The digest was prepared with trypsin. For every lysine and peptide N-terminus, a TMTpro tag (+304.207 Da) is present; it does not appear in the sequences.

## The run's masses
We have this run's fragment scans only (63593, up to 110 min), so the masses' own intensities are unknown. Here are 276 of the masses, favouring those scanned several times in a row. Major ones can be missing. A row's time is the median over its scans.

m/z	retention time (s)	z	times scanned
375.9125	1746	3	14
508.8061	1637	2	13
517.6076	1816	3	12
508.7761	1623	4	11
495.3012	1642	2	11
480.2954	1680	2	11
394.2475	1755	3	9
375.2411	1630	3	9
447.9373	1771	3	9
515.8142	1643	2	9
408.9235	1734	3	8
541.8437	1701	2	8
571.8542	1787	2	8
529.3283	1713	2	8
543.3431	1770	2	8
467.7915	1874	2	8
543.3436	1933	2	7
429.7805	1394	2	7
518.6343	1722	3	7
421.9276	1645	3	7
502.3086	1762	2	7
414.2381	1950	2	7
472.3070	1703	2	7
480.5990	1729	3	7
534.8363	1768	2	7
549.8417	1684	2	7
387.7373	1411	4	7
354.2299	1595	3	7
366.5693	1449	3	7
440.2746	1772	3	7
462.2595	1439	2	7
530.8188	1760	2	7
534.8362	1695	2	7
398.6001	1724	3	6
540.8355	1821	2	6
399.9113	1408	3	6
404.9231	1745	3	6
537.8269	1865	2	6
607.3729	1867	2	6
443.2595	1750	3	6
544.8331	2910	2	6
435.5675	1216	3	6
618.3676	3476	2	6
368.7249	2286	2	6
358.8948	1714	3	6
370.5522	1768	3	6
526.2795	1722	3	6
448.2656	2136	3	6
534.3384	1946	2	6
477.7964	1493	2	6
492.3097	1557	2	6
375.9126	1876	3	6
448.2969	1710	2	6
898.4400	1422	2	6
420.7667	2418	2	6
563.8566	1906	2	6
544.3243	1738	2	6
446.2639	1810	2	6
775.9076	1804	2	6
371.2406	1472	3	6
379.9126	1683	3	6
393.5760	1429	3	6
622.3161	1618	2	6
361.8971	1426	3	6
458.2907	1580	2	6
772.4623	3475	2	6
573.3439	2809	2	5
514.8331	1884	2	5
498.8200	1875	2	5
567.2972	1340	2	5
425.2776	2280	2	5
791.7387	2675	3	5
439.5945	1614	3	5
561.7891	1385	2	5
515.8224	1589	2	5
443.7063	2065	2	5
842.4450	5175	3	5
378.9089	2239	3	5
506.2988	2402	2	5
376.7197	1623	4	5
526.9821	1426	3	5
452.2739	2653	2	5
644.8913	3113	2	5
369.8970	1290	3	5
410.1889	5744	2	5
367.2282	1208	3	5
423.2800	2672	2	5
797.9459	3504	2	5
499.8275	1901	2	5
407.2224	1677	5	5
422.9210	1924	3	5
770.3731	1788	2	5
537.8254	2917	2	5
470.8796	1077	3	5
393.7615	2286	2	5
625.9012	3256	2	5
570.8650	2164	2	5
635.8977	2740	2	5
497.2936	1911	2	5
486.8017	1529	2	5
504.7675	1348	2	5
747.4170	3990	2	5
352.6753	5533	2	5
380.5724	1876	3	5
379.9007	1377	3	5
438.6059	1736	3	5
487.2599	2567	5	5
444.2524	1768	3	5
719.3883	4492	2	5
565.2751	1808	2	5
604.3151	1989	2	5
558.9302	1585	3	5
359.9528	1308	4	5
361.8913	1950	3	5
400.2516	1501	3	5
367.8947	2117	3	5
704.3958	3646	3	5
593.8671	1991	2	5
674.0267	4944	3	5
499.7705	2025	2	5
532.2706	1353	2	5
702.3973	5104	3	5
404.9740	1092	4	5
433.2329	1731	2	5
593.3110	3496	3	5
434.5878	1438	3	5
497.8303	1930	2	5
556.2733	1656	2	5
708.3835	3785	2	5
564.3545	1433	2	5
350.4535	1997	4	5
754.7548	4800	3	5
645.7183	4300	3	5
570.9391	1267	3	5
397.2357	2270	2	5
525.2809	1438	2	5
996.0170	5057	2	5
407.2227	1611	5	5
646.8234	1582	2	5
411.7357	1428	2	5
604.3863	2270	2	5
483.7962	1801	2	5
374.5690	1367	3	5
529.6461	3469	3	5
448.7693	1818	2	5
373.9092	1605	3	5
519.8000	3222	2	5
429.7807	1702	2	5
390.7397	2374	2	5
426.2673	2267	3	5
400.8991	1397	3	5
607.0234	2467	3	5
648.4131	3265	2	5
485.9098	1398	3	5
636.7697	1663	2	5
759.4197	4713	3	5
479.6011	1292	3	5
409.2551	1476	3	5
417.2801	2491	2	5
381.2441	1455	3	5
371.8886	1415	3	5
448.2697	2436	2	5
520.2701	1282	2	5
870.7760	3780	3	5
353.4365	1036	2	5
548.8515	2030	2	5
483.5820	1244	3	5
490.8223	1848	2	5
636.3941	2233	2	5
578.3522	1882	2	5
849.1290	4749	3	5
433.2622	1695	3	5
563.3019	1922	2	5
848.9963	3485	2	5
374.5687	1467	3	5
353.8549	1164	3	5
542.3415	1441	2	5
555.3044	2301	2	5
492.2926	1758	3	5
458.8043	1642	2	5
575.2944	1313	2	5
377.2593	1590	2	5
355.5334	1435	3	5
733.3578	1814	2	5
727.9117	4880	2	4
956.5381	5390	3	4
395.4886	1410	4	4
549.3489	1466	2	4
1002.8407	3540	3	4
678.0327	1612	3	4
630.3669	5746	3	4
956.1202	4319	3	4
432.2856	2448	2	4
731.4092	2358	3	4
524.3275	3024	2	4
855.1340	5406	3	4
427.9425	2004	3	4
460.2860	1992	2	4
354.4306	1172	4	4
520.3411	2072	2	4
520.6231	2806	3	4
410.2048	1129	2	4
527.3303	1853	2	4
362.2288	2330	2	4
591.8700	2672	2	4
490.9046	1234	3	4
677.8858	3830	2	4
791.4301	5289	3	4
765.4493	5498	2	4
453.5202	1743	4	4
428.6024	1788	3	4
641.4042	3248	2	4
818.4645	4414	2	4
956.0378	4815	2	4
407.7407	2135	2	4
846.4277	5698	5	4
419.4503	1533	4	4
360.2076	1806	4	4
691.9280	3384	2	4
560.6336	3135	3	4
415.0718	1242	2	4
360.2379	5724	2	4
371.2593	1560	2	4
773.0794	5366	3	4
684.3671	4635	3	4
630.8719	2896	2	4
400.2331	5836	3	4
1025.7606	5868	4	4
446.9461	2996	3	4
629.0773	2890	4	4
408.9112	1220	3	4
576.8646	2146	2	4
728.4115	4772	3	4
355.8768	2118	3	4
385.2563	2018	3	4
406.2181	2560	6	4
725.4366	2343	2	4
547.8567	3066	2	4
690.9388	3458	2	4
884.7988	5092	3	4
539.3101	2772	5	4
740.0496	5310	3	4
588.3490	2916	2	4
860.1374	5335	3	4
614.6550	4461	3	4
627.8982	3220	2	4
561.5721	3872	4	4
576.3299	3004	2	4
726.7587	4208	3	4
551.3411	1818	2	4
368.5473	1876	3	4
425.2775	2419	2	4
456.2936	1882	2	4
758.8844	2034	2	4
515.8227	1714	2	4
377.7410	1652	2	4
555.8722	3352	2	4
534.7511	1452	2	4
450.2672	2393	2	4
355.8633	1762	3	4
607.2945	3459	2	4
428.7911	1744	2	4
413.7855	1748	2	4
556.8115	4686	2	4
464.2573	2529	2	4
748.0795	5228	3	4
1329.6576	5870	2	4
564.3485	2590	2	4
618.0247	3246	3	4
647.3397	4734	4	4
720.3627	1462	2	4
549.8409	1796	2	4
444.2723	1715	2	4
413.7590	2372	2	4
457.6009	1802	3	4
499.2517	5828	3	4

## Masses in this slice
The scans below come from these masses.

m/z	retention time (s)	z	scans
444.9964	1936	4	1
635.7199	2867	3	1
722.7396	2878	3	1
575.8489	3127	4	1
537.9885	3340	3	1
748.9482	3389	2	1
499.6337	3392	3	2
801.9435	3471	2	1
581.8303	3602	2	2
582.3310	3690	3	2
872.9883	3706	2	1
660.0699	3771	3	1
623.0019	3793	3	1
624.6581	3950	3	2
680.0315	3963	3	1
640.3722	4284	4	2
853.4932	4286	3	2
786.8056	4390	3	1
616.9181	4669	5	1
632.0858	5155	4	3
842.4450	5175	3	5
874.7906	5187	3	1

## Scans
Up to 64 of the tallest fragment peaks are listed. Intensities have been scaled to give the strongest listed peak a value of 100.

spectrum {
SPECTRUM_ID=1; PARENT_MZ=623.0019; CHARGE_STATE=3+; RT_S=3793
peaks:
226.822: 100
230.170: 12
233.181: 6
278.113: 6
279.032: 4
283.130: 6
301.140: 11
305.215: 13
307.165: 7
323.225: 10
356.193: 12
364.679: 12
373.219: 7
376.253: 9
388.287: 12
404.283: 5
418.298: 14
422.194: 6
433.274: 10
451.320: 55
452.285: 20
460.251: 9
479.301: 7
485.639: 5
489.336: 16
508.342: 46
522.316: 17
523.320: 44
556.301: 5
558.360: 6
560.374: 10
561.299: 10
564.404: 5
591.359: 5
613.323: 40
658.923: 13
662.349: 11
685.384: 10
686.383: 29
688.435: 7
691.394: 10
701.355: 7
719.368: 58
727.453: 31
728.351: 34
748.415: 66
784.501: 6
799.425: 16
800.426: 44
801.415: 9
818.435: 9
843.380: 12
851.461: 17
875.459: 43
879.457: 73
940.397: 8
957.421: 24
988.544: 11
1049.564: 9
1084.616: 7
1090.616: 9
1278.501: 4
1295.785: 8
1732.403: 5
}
Marked peaks: 373.219 is y3+; 460.251 is y4+; 561.299 is y5+; 662.349 is y6+; 719.368 is y7+; 818.435 is y8+; 875.459 is y9+; 988.544 is y10+; 418.298 is b1+; 489.336 is b2+; 691.394 is b4+; 748.415 is b5+; 879.457 is b6+; 1049.564 is b8+; 356.193 is y3-NH3+; 701.355 is y7-H2O+; 800.426 is y8-H2O+; 801.415 is y8-NH3+; 558.360 is b3-H2O+; 851.461 is a6+; 305.215 is tag ion
Ranking: {"LASDGMIGVGTTSPTR": "secure, 99%"}

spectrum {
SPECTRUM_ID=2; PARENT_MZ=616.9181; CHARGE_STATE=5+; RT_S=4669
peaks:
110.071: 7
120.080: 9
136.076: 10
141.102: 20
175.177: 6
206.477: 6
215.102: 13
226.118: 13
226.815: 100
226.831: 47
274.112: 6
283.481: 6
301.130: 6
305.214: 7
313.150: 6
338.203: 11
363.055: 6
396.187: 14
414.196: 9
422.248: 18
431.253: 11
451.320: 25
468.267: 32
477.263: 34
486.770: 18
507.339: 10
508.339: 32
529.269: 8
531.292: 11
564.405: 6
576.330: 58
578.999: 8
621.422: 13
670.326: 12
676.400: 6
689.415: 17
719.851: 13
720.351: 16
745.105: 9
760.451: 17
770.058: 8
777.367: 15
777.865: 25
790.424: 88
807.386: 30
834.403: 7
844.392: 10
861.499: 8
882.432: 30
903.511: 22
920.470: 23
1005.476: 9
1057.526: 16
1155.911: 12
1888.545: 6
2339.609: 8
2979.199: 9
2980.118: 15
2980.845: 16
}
Marked peaks: 468.267 is y4+; 670.326 is y6+; 807.386 is y7+; 920.470 is y8+; 1057.526 is y9+; 529.269 is y9++; 719.851 is y12++; 777.367 is y13++; 882.432 is y15++; 477.263 is b2+; 576.330 is b3+; 790.424 is b5+; 903.511 is b6+; 226.118 is int(PAG); 313.150 is int(PAGS); 414.196 is int(PAGST); 110.071 is H immonium; 120.080 is F immonium; 136.076 is Y immonium; 305.214 is tag ion; 720.351 is y12++ isotope; 777.865 is y13++ isotope
Ranking: {"GDVVDLPAGSTPLDFAYHIHSDVGHR selected as M+1": "probable, 90%"}

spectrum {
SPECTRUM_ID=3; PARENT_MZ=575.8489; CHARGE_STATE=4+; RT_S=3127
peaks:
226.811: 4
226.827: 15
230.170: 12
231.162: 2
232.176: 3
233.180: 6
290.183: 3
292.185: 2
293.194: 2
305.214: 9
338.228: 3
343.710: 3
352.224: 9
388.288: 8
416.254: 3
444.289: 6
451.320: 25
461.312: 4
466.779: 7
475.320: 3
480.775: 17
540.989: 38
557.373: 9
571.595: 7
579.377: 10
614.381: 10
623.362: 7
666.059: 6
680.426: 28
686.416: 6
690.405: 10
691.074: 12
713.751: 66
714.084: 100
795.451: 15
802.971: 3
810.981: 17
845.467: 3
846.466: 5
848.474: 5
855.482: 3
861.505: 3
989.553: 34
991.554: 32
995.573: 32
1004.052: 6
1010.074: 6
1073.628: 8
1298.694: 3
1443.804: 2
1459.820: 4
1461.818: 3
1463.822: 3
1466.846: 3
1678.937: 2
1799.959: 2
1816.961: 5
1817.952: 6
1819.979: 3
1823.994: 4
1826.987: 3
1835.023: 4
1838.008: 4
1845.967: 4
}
Marked peaks: 451.320 is y1+; 579.377 is y2+; 680.426 is y3+; 795.451 is y4+; 614.381 is y5++; 461.312 is b1+; 231.162 is b1++; 352.224 is b3++; 416.254 is b4++; 480.775 is b5++; 1073.628 is b6+; 810.981 is b8++; 540.989 is b8+++; 861.505 is b9++; 855.482 is y9-NH3++; 557.373 is b2-NH3+; 686.416 is b3-NH3+; 343.710 is b3-NH3++; 571.595 is precursor-NH3++++; 305.214 is tag ion
Ranking: {"RLEQEIKDTQK": "secure, 99%"}

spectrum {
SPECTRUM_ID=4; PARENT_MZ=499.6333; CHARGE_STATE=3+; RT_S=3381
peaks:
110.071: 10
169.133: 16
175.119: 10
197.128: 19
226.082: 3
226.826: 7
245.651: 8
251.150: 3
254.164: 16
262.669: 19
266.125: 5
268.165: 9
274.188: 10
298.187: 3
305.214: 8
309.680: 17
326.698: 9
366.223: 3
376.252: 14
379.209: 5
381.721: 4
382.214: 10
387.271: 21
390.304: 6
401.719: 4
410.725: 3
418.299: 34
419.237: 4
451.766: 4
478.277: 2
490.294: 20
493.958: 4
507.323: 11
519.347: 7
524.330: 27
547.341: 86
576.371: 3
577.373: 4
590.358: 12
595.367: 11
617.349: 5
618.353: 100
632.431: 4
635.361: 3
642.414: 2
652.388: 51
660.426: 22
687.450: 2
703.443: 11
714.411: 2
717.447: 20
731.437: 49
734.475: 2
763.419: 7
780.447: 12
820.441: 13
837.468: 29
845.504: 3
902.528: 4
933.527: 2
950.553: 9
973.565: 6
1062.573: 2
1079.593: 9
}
Marked peaks: 175.119 is y1+; 274.188 is y2+; 387.271 is y3+; 524.330 is y4+; 262.669 is y4++; 595.367 is y5+; 298.187 is y5++; 652.388 is y6+; 326.698 is y6++; 780.447 is y7+; 837.468 is y8+; 419.237 is y8++; 950.553 is y9+; 1079.593 is y10+; 418.299 is b1+; 547.341 is b2+; 660.426 is b3+; 717.447 is b4+; 845.504 is b5+; 902.528 is b6+; 973.565 is b7+; 635.361 is y6-NH3+; 763.419 is y7-NH3+; 382.214 is y7-NH3++; 820.441 is y8-NH3+; 410.725 is y8-NH3++; 933.527 is y9-NH3+; 1062.573 is y10-NH3+; 642.414 is b3-H2O+; 390.304 is a1+; 519.347 is a2+; 632.431 is a3+; 493.958 is precursor-NH3+++; 251.150 is int(HI); 266.125 is int(GAH); 379.209 is int(GAHI); 110.071 is H immonium; 305.214 is tag ion
Ranking: {"LELGQGAHIVR": "secure, 99%"}

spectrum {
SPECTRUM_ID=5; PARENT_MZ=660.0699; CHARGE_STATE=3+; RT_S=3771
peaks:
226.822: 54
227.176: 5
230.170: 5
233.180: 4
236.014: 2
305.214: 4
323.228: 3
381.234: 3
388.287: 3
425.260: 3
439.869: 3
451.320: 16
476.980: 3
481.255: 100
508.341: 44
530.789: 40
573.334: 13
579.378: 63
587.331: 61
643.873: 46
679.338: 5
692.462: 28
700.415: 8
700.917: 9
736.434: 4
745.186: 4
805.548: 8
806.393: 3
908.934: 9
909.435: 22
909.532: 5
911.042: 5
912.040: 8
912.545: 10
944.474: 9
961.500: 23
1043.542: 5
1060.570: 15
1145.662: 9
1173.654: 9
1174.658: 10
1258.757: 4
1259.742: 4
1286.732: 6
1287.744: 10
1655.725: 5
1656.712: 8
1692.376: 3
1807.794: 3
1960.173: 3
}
Marked peaks: 451.320 is y1+; 508.341 is y2+; 579.378 is y3+; 692.462 is y4+; 805.548 is y5+; 961.500 is b6+; 481.255 is b6++; 1060.570 is b7+; 530.789 is b7++; 1173.654 is b8+; 587.331 is b8++; 1286.732 is b9+; 643.873 is b9++; 700.415 is b10++; 944.474 is b6-NH3+; 1043.542 is b7-NH3+; 1145.662 is a8+; 227.176 is int(IL); 305.214 is tag ion; 700.917 is b10++ isotope; 1174.658 is b8+ isotope; 1287.744 is b9+ isotope
Ranking: {"RAQEGDVILIAGK": "secure, 99%"}

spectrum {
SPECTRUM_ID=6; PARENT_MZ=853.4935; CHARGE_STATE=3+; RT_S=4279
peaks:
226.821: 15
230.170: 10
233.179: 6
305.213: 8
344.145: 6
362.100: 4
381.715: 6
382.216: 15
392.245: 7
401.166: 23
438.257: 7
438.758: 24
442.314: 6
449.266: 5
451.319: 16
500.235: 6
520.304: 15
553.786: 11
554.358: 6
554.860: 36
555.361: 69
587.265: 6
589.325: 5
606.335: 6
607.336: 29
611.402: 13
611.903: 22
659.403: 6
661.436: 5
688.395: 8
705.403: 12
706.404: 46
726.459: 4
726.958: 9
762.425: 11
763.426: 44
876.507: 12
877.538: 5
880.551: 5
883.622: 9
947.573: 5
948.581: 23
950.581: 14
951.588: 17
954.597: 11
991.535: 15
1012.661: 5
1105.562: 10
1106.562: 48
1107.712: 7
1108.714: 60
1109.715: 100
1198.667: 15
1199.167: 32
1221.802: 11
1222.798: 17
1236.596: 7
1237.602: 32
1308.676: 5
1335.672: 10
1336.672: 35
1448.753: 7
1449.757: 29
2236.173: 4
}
Marked peaks: 451.319 is y1+; 883.622 is y2+; 442.314 is y2++; 1012.661 is y3+; 1109.715 is y4+; 555.361 is y4++; 1222.798 is y5+; 611.903 is y5++; 661.436 is y6++; 726.958 is y7++; 392.245 is b1+; 449.266 is b2+; 520.304 is b3+; 607.336 is b4+; 706.404 is b5+; 763.426 is b6+; 876.507 is b7+; 991.535 is b8+; 1106.562 is b9+; 1237.602 is b10+; 1336.672 is b11+; 1449.757 is b12+; 589.325 is b4-H2O+; 688.395 is b5-H2O+; 1308.676 is a11+; 344.145 is int(IDD); 362.100 is int(DDM); 401.166 is int(GIDD); 659.403 is int(PEK); 305.213 is tag ion
Ranking: {"SGASVGIDDMVIPEKK": "secure, 99%"}

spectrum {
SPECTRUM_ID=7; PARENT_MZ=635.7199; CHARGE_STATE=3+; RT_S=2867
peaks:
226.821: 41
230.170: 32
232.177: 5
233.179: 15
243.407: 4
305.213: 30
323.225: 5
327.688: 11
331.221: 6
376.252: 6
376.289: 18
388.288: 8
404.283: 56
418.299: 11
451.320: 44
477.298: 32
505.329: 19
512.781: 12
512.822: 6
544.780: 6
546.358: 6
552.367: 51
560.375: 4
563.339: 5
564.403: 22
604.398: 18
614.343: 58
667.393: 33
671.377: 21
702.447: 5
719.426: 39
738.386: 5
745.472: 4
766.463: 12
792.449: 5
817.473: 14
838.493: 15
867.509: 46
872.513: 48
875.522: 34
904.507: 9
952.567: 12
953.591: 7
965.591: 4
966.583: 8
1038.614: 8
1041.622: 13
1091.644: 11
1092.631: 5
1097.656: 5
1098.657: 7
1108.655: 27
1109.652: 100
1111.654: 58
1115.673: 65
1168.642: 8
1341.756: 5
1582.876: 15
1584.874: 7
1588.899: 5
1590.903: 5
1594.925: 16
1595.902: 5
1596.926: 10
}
Marked peaks: 451.320 is y1+; 564.403 is y2+; 952.567 is y6+; 1168.642 is y8+; 953.591 is b3+; 477.298 is b3++; 512.822 is b4++; 563.339 is b5++; 1341.756 is b7+; 671.377 is b7++; 1108.655 is b5-NH3+; 305.213 is tag ion
Ranking: {"KTDATTDLK": "secure, 99%"}

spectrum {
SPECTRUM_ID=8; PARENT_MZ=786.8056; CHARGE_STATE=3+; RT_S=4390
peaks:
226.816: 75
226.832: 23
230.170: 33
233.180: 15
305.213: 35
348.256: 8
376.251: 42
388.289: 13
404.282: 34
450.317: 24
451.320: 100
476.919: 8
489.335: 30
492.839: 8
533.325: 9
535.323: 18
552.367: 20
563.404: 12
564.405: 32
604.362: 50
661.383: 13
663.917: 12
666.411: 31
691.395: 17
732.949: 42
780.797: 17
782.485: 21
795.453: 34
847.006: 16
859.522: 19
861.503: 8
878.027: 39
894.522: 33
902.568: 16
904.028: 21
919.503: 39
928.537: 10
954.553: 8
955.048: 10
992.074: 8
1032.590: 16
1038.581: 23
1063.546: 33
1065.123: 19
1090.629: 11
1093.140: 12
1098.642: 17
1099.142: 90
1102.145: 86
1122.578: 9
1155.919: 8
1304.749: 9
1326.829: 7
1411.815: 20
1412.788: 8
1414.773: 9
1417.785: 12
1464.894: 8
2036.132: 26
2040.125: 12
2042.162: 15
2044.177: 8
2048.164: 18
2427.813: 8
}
Marked peaks: 451.320 is y1+; 552.367 is y2+; 666.411 is y3+; 795.453 is y4+; 894.522 is y5+; 1326.829 is y6+; 663.917 is y6++; 878.027 is y10++; 376.251 is b1+; 489.335 is b2+; 604.362 is b3+; 691.395 is b4+; 919.503 is b6+; 1032.590 is b7+; 1464.894 is b8+; 732.949 is b8++; 782.485 is b9++; 847.006 is b10++; 904.028 is b11++; 954.553 is b12++; 348.256 is a1+; 780.797 is precursor-H2O+++; 305.213 is tag ion; 955.048 is b12++ isotope
Ranking: {"ALDSVELKVENTK": "secure, 99%"}

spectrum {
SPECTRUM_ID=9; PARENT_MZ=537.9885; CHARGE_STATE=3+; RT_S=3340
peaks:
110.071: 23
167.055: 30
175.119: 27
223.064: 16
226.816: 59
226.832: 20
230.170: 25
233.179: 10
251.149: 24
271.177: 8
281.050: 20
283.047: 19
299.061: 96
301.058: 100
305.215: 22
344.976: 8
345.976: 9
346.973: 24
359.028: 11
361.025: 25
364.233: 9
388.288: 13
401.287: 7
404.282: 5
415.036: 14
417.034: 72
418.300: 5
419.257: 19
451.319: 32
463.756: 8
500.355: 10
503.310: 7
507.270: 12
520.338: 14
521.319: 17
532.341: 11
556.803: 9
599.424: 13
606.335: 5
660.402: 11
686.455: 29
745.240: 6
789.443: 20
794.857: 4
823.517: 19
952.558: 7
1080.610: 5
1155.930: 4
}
Marked peaks: 175.119 is y1+; 401.287 is y3+; 500.355 is y4+; 599.424 is y5+; 686.455 is y6+; 823.517 is y7+; 952.558 is y8+; 1080.610 is y9+; 419.257 is b1+; 532.341 is b2+; 660.402 is b3+; 789.443 is b4+; 463.756 is b5++; 507.270 is b6++; 556.803 is b7++; 606.335 is b8++; 271.177 is y2-NH3+; 110.071 is H immonium; 305.215 is tag ion
Ranking: {"NLQEHSVVLIR": "secure, 99%"}

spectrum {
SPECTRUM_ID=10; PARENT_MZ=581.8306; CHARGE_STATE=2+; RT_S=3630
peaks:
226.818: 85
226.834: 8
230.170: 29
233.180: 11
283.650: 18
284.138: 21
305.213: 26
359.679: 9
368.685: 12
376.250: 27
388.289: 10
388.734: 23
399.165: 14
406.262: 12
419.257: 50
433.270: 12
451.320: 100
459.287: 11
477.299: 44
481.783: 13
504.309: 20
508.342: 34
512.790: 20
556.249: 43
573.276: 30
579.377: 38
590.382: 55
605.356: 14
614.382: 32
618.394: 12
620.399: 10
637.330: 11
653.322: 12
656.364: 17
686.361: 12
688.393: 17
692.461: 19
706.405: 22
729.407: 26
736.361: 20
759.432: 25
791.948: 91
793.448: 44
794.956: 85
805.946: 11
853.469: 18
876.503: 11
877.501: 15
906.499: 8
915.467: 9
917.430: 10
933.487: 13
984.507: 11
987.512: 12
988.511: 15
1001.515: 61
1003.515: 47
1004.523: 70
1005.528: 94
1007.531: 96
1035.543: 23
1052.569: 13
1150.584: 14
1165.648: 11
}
Marked peaks: 573.276 is y4+; 686.361 is y5+; 376.250 is b1+; 477.299 is b2+; 590.382 is b3+; 556.249 is y4-NH3+; 459.287 is b2-H2O+; 305.213 is tag ion
Ranking: {"ATIPWDR": "favoured, 75%"}

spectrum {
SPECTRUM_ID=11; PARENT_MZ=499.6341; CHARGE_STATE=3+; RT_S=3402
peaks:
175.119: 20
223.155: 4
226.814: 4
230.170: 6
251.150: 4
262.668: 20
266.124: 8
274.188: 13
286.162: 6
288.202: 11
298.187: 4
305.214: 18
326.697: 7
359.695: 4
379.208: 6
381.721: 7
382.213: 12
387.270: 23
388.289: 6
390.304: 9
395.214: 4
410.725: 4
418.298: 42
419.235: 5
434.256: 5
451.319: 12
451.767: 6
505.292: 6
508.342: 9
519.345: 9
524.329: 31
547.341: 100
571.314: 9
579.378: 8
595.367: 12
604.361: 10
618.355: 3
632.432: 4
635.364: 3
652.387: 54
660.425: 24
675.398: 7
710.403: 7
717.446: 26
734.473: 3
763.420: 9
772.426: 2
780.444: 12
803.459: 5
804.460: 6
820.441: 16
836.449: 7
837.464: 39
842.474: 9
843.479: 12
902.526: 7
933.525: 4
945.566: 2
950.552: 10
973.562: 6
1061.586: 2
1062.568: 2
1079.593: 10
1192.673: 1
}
The same precursor as scan 4 and at about the same time. The peaks in common include that scan's y5++, y6+, y6++, y7+, y8+, y8++, y9+ and y10+.
Marked peaks: 175.119 is y1+; 274.188 is y2+; 387.270 is y3+; 524.329 is y4+; 262.668 is y4++; 595.367 is y5+; 298.187 is y5++; 652.387 is y6+; 326.697 is y6++; 780.444 is y7+; 837.464 is y8+; 419.235 is y8++; 950.552 is y9+; 1079.593 is y10+; 418.298 is b1+; 547.341 is b2+; 660.425 is b3+; 717.446 is b4+; 902.526 is b6+; 973.562 is b7+; 635.364 is y6-NH3+; 763.420 is y7-NH3+; 382.213 is y7-NH3++; 820.441 is y8-NH3+; 410.725 is y8-NH3++; 933.525 is y9-NH3+; 1061.586 is y10-H2O+; 1062.568 is y10-NH3+; 390.304 is a1+; 519.345 is a2+; 632.432 is a3+; 945.566 is a7+; 223.155 is int(HI-CO); 251.150 is int(HI); 266.124 is int(GAH); 379.208 is int(GAHI); 305.214 is tag ion
Ranking: {"LELGQGAHIVR": "secure, 99%"}

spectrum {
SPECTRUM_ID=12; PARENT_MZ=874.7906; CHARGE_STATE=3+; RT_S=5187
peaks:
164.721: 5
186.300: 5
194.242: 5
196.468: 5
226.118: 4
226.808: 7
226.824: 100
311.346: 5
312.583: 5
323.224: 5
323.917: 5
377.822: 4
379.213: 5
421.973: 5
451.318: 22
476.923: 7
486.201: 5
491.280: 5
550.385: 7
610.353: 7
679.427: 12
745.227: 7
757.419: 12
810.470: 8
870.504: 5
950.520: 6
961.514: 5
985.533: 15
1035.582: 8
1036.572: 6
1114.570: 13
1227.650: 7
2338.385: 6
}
Marked peaks: 451.318 is y1+; 550.385 is y2+; 679.427 is y3+; 810.470 is y4+; 1035.582 is y6+; 610.353 is b3+; 757.419 is b4+; 870.504 is b5+; 985.533 is b6+; 1114.570 is b7+; 1227.650 is b8+; 486.201 is int(PQMQ(deam))
Ranking: {"GTFFLDEIGDTSPQMQ(deam)VK": "secure, 99%"}

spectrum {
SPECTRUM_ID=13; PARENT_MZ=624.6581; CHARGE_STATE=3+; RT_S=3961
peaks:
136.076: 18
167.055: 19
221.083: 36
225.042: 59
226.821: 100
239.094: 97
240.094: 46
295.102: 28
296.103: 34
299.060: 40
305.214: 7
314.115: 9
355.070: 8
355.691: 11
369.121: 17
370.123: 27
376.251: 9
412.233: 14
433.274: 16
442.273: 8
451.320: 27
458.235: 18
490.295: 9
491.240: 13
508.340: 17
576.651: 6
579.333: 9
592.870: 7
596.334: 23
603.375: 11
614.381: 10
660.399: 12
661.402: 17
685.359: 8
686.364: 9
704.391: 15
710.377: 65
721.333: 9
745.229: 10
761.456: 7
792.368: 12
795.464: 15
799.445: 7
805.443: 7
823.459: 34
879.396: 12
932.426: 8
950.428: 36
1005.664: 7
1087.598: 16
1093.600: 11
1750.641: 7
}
Marked peaks: 491.240 is y4+; 721.333 is y6+; 792.368 is y7+; 879.396 is y8+; 950.428 is y9+; 376.251 is b1+; 433.274 is b2+; 596.334 is b3+; 710.377 is b4+; 823.459 is b5+; 932.426 is y9-H2O+; 805.443 is b5-H2O+; 795.464 is a5+; 136.076 is Y immonium; 305.214 is tag ion
Ranking: {"AGYNLVASATEGQMR": "secure, 99%"}
Probable co-eluting peptide: QGLGLNGQINIPEGR/3 at m/z 624.02, with 458.235 is y4+; 490.295 is b2+; 603.375 is b3+; 660.399 is b4+; 685.359 is y6+

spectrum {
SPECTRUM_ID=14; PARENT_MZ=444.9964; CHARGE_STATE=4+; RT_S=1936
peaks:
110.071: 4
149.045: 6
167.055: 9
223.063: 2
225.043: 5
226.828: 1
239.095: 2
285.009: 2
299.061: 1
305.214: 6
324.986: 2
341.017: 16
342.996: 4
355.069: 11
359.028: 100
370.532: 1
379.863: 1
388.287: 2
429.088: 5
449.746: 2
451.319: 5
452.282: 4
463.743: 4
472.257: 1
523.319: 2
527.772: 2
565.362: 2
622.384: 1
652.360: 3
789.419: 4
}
Marked peaks: 451.319 is y1+; 565.362 is y2+; 622.384 is y3+; 452.282 is b1+; 523.319 is b2+; 652.360 is b3+; 789.419 is b4+; 463.743 is b5++; 527.772 is b6++; 110.071 is H immonium; 305.214 is tag ion
Ranking: {"FAEHHQTGNK": "probable, 90%"}

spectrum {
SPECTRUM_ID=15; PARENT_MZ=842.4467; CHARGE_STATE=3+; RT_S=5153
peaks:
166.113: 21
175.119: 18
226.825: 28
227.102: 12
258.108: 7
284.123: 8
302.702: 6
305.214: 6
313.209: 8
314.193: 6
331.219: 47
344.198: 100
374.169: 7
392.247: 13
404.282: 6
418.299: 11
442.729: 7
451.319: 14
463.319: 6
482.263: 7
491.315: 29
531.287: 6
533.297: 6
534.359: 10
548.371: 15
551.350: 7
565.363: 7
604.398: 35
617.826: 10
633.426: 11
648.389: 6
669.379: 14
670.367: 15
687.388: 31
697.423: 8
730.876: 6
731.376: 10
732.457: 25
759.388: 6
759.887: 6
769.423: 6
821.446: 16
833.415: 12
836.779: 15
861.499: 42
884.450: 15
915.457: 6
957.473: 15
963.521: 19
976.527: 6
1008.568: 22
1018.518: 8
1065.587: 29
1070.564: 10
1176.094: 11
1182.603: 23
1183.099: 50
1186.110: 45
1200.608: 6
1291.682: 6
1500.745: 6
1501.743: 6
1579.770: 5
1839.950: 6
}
Marked peaks: 175.119 is y1+; 331.219 is y2+; 166.113 is y2++; 687.388 is y6+; 344.198 is y6++; 617.826 is y11++; 730.876 is y13++; 759.388 is y14++; 392.247 is b1+; 491.315 is b2+; 604.398 is b3+; 732.457 is b4+; 861.499 is b5+; 1008.568 is b6+; 1065.587 is b7+; 1291.682 is b9+; 313.209 is y2-H2O+; 314.193 is y2-NH3+; 669.379 is y6-H2O+; 670.367 is y6-NH3+; 957.473 is y9-NH3+; 1070.564 is y10-NH3+; 1500.745 is y14-NH3+; 463.319 is a2+; 836.779 is precursor-NH3+++; 227.102 is int(PE); 258.108 is int(QE); 284.123 is int(GPE); 374.169 is int(PEF); 305.214 is tag ion; 731.376 is y13++ isotope; 759.887 is y14++ isotope; 1501.743 is y14-NH3+ isotope
Ranking: {"SVIQEFGPEFLTADGALDRR": "secure, 99%"}

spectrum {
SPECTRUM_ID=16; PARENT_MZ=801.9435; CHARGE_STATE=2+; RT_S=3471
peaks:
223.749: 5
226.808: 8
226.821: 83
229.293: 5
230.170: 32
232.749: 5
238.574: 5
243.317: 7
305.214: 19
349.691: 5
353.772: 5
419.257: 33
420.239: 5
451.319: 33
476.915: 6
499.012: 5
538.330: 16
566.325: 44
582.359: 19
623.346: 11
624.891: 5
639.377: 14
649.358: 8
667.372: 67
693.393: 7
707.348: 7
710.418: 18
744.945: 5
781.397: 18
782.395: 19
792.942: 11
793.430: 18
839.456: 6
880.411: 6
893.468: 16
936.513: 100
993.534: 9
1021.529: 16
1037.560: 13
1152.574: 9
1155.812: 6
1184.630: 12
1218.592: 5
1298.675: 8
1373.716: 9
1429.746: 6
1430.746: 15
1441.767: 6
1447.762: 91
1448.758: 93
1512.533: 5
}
Marked peaks: 451.319 is y1+; 582.359 is y2+; 710.418 is y3+; 839.456 is y4+; 936.513 is y5+; 1037.560 is y6+; 1184.630 is y7+; 419.257 is b1+; 566.325 is b2+; 667.372 is b3+; 893.468 is b5+; 1021.529 is b6+; 1152.574 is b7+; 693.393 is y3-NH3+; 649.358 is b3-H2O+; 538.330 is a2+; 639.377 is a3+; 993.534 is a6+; 792.942 is precursor-H2O++; 793.430 is precursor-NH3++; 305.214 is tag ion
Ranking: {"NFTPEQMK": "secure, 99%"}

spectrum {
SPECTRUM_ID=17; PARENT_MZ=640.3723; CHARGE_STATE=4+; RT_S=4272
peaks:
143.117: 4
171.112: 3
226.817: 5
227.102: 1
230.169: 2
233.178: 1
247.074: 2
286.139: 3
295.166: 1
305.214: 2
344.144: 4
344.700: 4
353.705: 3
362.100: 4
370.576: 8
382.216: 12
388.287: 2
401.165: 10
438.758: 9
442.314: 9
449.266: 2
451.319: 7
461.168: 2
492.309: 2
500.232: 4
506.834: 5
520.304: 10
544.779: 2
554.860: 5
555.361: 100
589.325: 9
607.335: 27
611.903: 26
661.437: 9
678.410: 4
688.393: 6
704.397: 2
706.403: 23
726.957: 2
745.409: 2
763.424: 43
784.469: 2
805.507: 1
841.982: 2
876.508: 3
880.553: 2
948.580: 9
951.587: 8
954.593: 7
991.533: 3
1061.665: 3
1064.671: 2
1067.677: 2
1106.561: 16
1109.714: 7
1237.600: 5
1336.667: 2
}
Same neutral mass as scan 6, at another charge and at about the same time. The peaks in common include scan 6's b11+, y1+, y2++, y4+, y4++, y5++, y6++ and y7++.
Marked peaks: 451.319 is y1+; 442.314 is y2++; 506.834 is y3++; 1109.714 is y4+; 555.361 is y4++; 370.576 is y4+++; 611.903 is y5++; 661.437 is y6++; 726.957 is y7++; 784.469 is y8++; 841.982 is y9++; 449.266 is b2+; 520.304 is b3+; 607.335 is b4+; 706.403 is b5+; 763.424 is b6+; 876.508 is b7+; 991.533 is b8+; 1106.561 is b9+; 1237.600 is b10+; 1336.667 is b11+; 589.325 is b4-H2O+; 688.393 is b5-H2O+; 745.409 is b6-H2O+; 492.309 is a3+; 678.410 is a5+; 143.117 is int(GI-CO); 171.112 is int(GI); 227.102 is int(PE); 247.074 is int(DM); 286.139 is int(GID); 344.144 is int(IDD); 362.100 is int(DDM); 401.165 is int(GIDD); 461.168 is int(DDMV); 305.214 is tag ion
Ranking: {"SGASVGIDDMVIPEKK": "secure, 99%"}

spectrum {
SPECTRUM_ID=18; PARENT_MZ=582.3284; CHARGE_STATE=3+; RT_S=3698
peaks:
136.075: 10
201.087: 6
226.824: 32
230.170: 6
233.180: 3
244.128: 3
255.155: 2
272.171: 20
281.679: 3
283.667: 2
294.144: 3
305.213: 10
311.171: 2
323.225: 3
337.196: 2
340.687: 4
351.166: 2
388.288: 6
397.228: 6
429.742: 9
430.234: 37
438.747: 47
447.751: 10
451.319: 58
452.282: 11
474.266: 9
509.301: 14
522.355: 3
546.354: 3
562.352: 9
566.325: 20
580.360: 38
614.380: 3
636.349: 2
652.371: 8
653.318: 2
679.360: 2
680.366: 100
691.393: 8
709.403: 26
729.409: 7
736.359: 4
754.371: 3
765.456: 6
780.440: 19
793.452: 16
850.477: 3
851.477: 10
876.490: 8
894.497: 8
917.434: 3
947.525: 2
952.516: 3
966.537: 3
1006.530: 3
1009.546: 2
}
Marked peaks: 451.319 is y1+; 580.360 is y2+; 709.403 is y3+; 780.440 is y4+; 851.477 is y5+; 952.516 is y6+; 452.282 is b1+; 509.301 is b2+; 566.325 is b3+; 680.366 is b4+; 793.452 is b5+; 894.497 is b6+; 562.352 is y2-H2O+; 281.679 is y2-H2O++; 691.393 is y3-H2O+; 876.490 is b6-H2O+; 947.525 is b7-H2O+; 652.371 is a4+; 765.456 is a5+; 201.087 is int(AE); 244.128 is int(TAA); 305.213 is tag ion
Ranking: {"FGGNLTAAEEK": "secure, 99%"}

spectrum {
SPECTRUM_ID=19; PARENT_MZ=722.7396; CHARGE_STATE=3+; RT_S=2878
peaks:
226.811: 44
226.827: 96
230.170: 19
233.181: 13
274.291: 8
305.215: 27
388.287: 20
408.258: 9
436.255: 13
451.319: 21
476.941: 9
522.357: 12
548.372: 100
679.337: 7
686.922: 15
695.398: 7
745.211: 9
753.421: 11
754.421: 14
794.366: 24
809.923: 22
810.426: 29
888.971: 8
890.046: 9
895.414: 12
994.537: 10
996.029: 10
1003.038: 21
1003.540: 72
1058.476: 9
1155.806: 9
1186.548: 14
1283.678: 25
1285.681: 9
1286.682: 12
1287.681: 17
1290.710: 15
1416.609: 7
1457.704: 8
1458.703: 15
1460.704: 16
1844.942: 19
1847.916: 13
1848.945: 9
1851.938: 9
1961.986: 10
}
Marked peaks: 451.319 is y1+; 548.372 is y2+; 686.922 is y6++; 436.255 is b1+; 679.337 is b3+; 794.366 is b4+; 895.414 is b5+; 1058.476 is b6+; 809.923 is b8++; 408.258 is a1+; 305.215 is tag ion; 810.426 is b8++ isotope
Ranking: {"MNEDTYQKPK": "secure, 99%"}

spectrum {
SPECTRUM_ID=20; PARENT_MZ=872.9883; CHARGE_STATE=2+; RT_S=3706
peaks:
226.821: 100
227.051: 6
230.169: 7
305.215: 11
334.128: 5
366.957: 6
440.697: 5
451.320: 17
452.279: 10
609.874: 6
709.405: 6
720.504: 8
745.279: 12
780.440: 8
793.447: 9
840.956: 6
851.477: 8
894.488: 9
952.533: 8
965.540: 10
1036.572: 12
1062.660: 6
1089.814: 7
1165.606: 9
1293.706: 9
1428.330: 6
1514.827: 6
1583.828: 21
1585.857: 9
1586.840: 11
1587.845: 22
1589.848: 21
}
The same neutral mass as scan 18, in a different charge state and at about the same time. Shared peaks include that scan's b1+, b5+, b6+, y1+, y3+, y4+, y5+ and y6+.
Marked peaks: 451.320 is y1+; 709.405 is y3+; 780.440 is y4+; 851.477 is y5+; 952.533 is y6+; 1293.706 is y10+; 452.279 is b1+; 793.447 is b5+; 894.488 is b6+; 965.540 is b7+; 1036.572 is b8+; 1165.606 is b9+; 305.215 is tag ion
Ranking: {"FGGNLTAAEEK": "secure, 99%"}

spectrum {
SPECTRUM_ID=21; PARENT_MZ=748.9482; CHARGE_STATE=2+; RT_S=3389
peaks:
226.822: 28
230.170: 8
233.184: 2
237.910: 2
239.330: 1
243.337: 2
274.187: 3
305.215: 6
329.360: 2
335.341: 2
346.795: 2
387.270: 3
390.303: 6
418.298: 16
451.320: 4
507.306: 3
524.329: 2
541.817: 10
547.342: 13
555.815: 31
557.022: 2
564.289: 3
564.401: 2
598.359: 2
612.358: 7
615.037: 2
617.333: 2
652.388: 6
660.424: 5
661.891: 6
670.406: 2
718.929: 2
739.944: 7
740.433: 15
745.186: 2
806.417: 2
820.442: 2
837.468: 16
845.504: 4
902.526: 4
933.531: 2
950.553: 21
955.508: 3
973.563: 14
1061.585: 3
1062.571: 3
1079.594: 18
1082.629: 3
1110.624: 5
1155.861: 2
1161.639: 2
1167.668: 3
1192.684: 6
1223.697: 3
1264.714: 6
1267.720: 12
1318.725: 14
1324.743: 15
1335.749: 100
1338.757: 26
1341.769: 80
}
The same neutral mass as scan 11, at another charge and at about the same time. Shared peaks include scan 11's b7+, y2+, y3+, y4+, y6+, y8+, y9+ and y10+.
Marked peaks: 274.187 is y2+; 387.270 is y3+; 524.329 is y4+; 652.388 is y6+; 837.468 is y8+; 950.553 is y9+; 1079.594 is y10+; 418.298 is b1+; 547.342 is b2+; 660.424 is b3+; 845.504 is b5+; 902.526 is b6+; 973.563 is b7+; 1110.624 is b8+; 555.815 is b8++; 1223.697 is b9+; 612.358 is b9++; 661.891 is b10++; 507.306 is y4-NH3+; 820.442 is y8-NH3+; 933.531 is y9-NH3+; 1061.585 is y10-H2O+; 1062.571 is y10-NH3+; 390.303 is a1+; 1082.629 is a8+; 739.944 is precursor-H2O++; 740.433 is precursor-NH3++; 305.215 is tag ion
Ranking: {"LELGQGAHIVR": "secure, 99%"}

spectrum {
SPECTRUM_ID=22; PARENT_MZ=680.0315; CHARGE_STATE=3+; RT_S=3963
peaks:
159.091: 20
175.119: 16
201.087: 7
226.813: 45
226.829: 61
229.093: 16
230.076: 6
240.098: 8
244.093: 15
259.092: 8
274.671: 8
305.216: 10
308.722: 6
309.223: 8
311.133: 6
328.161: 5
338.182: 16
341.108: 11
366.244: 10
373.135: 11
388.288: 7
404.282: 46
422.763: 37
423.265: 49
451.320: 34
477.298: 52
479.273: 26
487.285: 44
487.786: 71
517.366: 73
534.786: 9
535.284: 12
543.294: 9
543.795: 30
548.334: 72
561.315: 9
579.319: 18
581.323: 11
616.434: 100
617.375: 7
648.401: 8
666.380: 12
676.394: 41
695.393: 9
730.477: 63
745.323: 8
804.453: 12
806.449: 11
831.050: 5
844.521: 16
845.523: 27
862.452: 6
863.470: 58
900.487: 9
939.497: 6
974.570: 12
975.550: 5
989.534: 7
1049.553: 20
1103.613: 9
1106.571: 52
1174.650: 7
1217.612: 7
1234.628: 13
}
Marked peaks: 175.119 is y1+; 338.182 is y2+; 579.319 is y4+; 806.449 is y6+; 863.470 is y7+; 1049.553 is y8+; 1106.571 is y9+; 1234.628 is y10+; 477.298 is b2+; 548.334 is b3+; 676.394 is b4+; 804.453 is b5+; 989.534 is b7+; 561.315 is y4-H2O+; 1217.612 is y10-NH3+; 648.401 is a4+; 328.161 is int(AQQ); 159.091 is W immonium; 305.216 is tag ion
Ranking: {"TAAQQQGWGNIQIYR": "secure, 99%"}

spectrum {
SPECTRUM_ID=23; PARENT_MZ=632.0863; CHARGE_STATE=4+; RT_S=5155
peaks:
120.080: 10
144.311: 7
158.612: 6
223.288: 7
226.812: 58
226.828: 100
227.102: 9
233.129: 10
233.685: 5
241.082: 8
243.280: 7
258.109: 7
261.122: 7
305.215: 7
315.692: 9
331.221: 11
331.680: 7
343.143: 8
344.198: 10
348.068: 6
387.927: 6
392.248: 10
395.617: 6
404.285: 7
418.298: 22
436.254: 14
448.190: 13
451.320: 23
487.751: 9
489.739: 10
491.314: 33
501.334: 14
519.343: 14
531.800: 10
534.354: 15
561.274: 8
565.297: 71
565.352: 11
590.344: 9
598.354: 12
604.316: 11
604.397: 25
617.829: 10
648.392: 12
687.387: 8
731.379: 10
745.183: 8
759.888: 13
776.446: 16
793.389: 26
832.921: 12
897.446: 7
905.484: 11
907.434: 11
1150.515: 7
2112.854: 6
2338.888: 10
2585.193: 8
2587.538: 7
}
Same neutral mass as scan 15, at another charge and at about the same time. The peaks in common include scan 15's b1+, b2+, b3+, y2+, y6+, y6++ and y11++.
Marked peaks: 331.221 is y2+; 315.692 is y5++; 687.387 is y6+; 344.198 is y6++; 487.751 is y9++; 617.829 is y11++; 832.921 is y15++; 897.446 is y16++; 392.248 is b1+; 491.314 is b2+; 604.397 is b3+; 120.080 is F immonium; 305.215 is tag ion
Ranking: {"SVIQEFGPEFLTADGALDRR": "secure, 98%"}

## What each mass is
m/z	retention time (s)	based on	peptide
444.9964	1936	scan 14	FAEHHQTGNK
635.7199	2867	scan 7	KTDATTDLK
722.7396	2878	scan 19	MNEDTYQKPK
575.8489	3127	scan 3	RLEQEIKDTQK
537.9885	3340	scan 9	NLQEHSVVLIR
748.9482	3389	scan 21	LELGQGAHIVR
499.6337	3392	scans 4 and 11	LELGQGAHIVR
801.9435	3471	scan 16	NFTPEQMK
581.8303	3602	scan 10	ATIPWDR (uncertain)
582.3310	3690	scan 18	FGGNLTAAEEK
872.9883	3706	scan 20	FGGNLTAAEEK
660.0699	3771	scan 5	RAQEGDVILIAGK
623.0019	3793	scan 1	LASDGMIGVGTTSPTR
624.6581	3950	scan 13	AGYNLVASATEGQMR
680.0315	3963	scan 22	TAAQQQGWGNIQIYR
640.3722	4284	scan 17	SGASVGIDDMVIPEKK
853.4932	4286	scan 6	SGASVGIDDMVIPEKK
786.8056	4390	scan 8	ALDSVELKVENTK
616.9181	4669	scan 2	GDVVDLPAGSTPLDFAYHIHSDVGHR selected as M+1
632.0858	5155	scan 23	SVIQEFGPEFLTADGALDRR
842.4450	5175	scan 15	SVIQEFGPEFLTADGALDRR
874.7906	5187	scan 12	GTFFLDEIGDTSPQMQ(deam)VK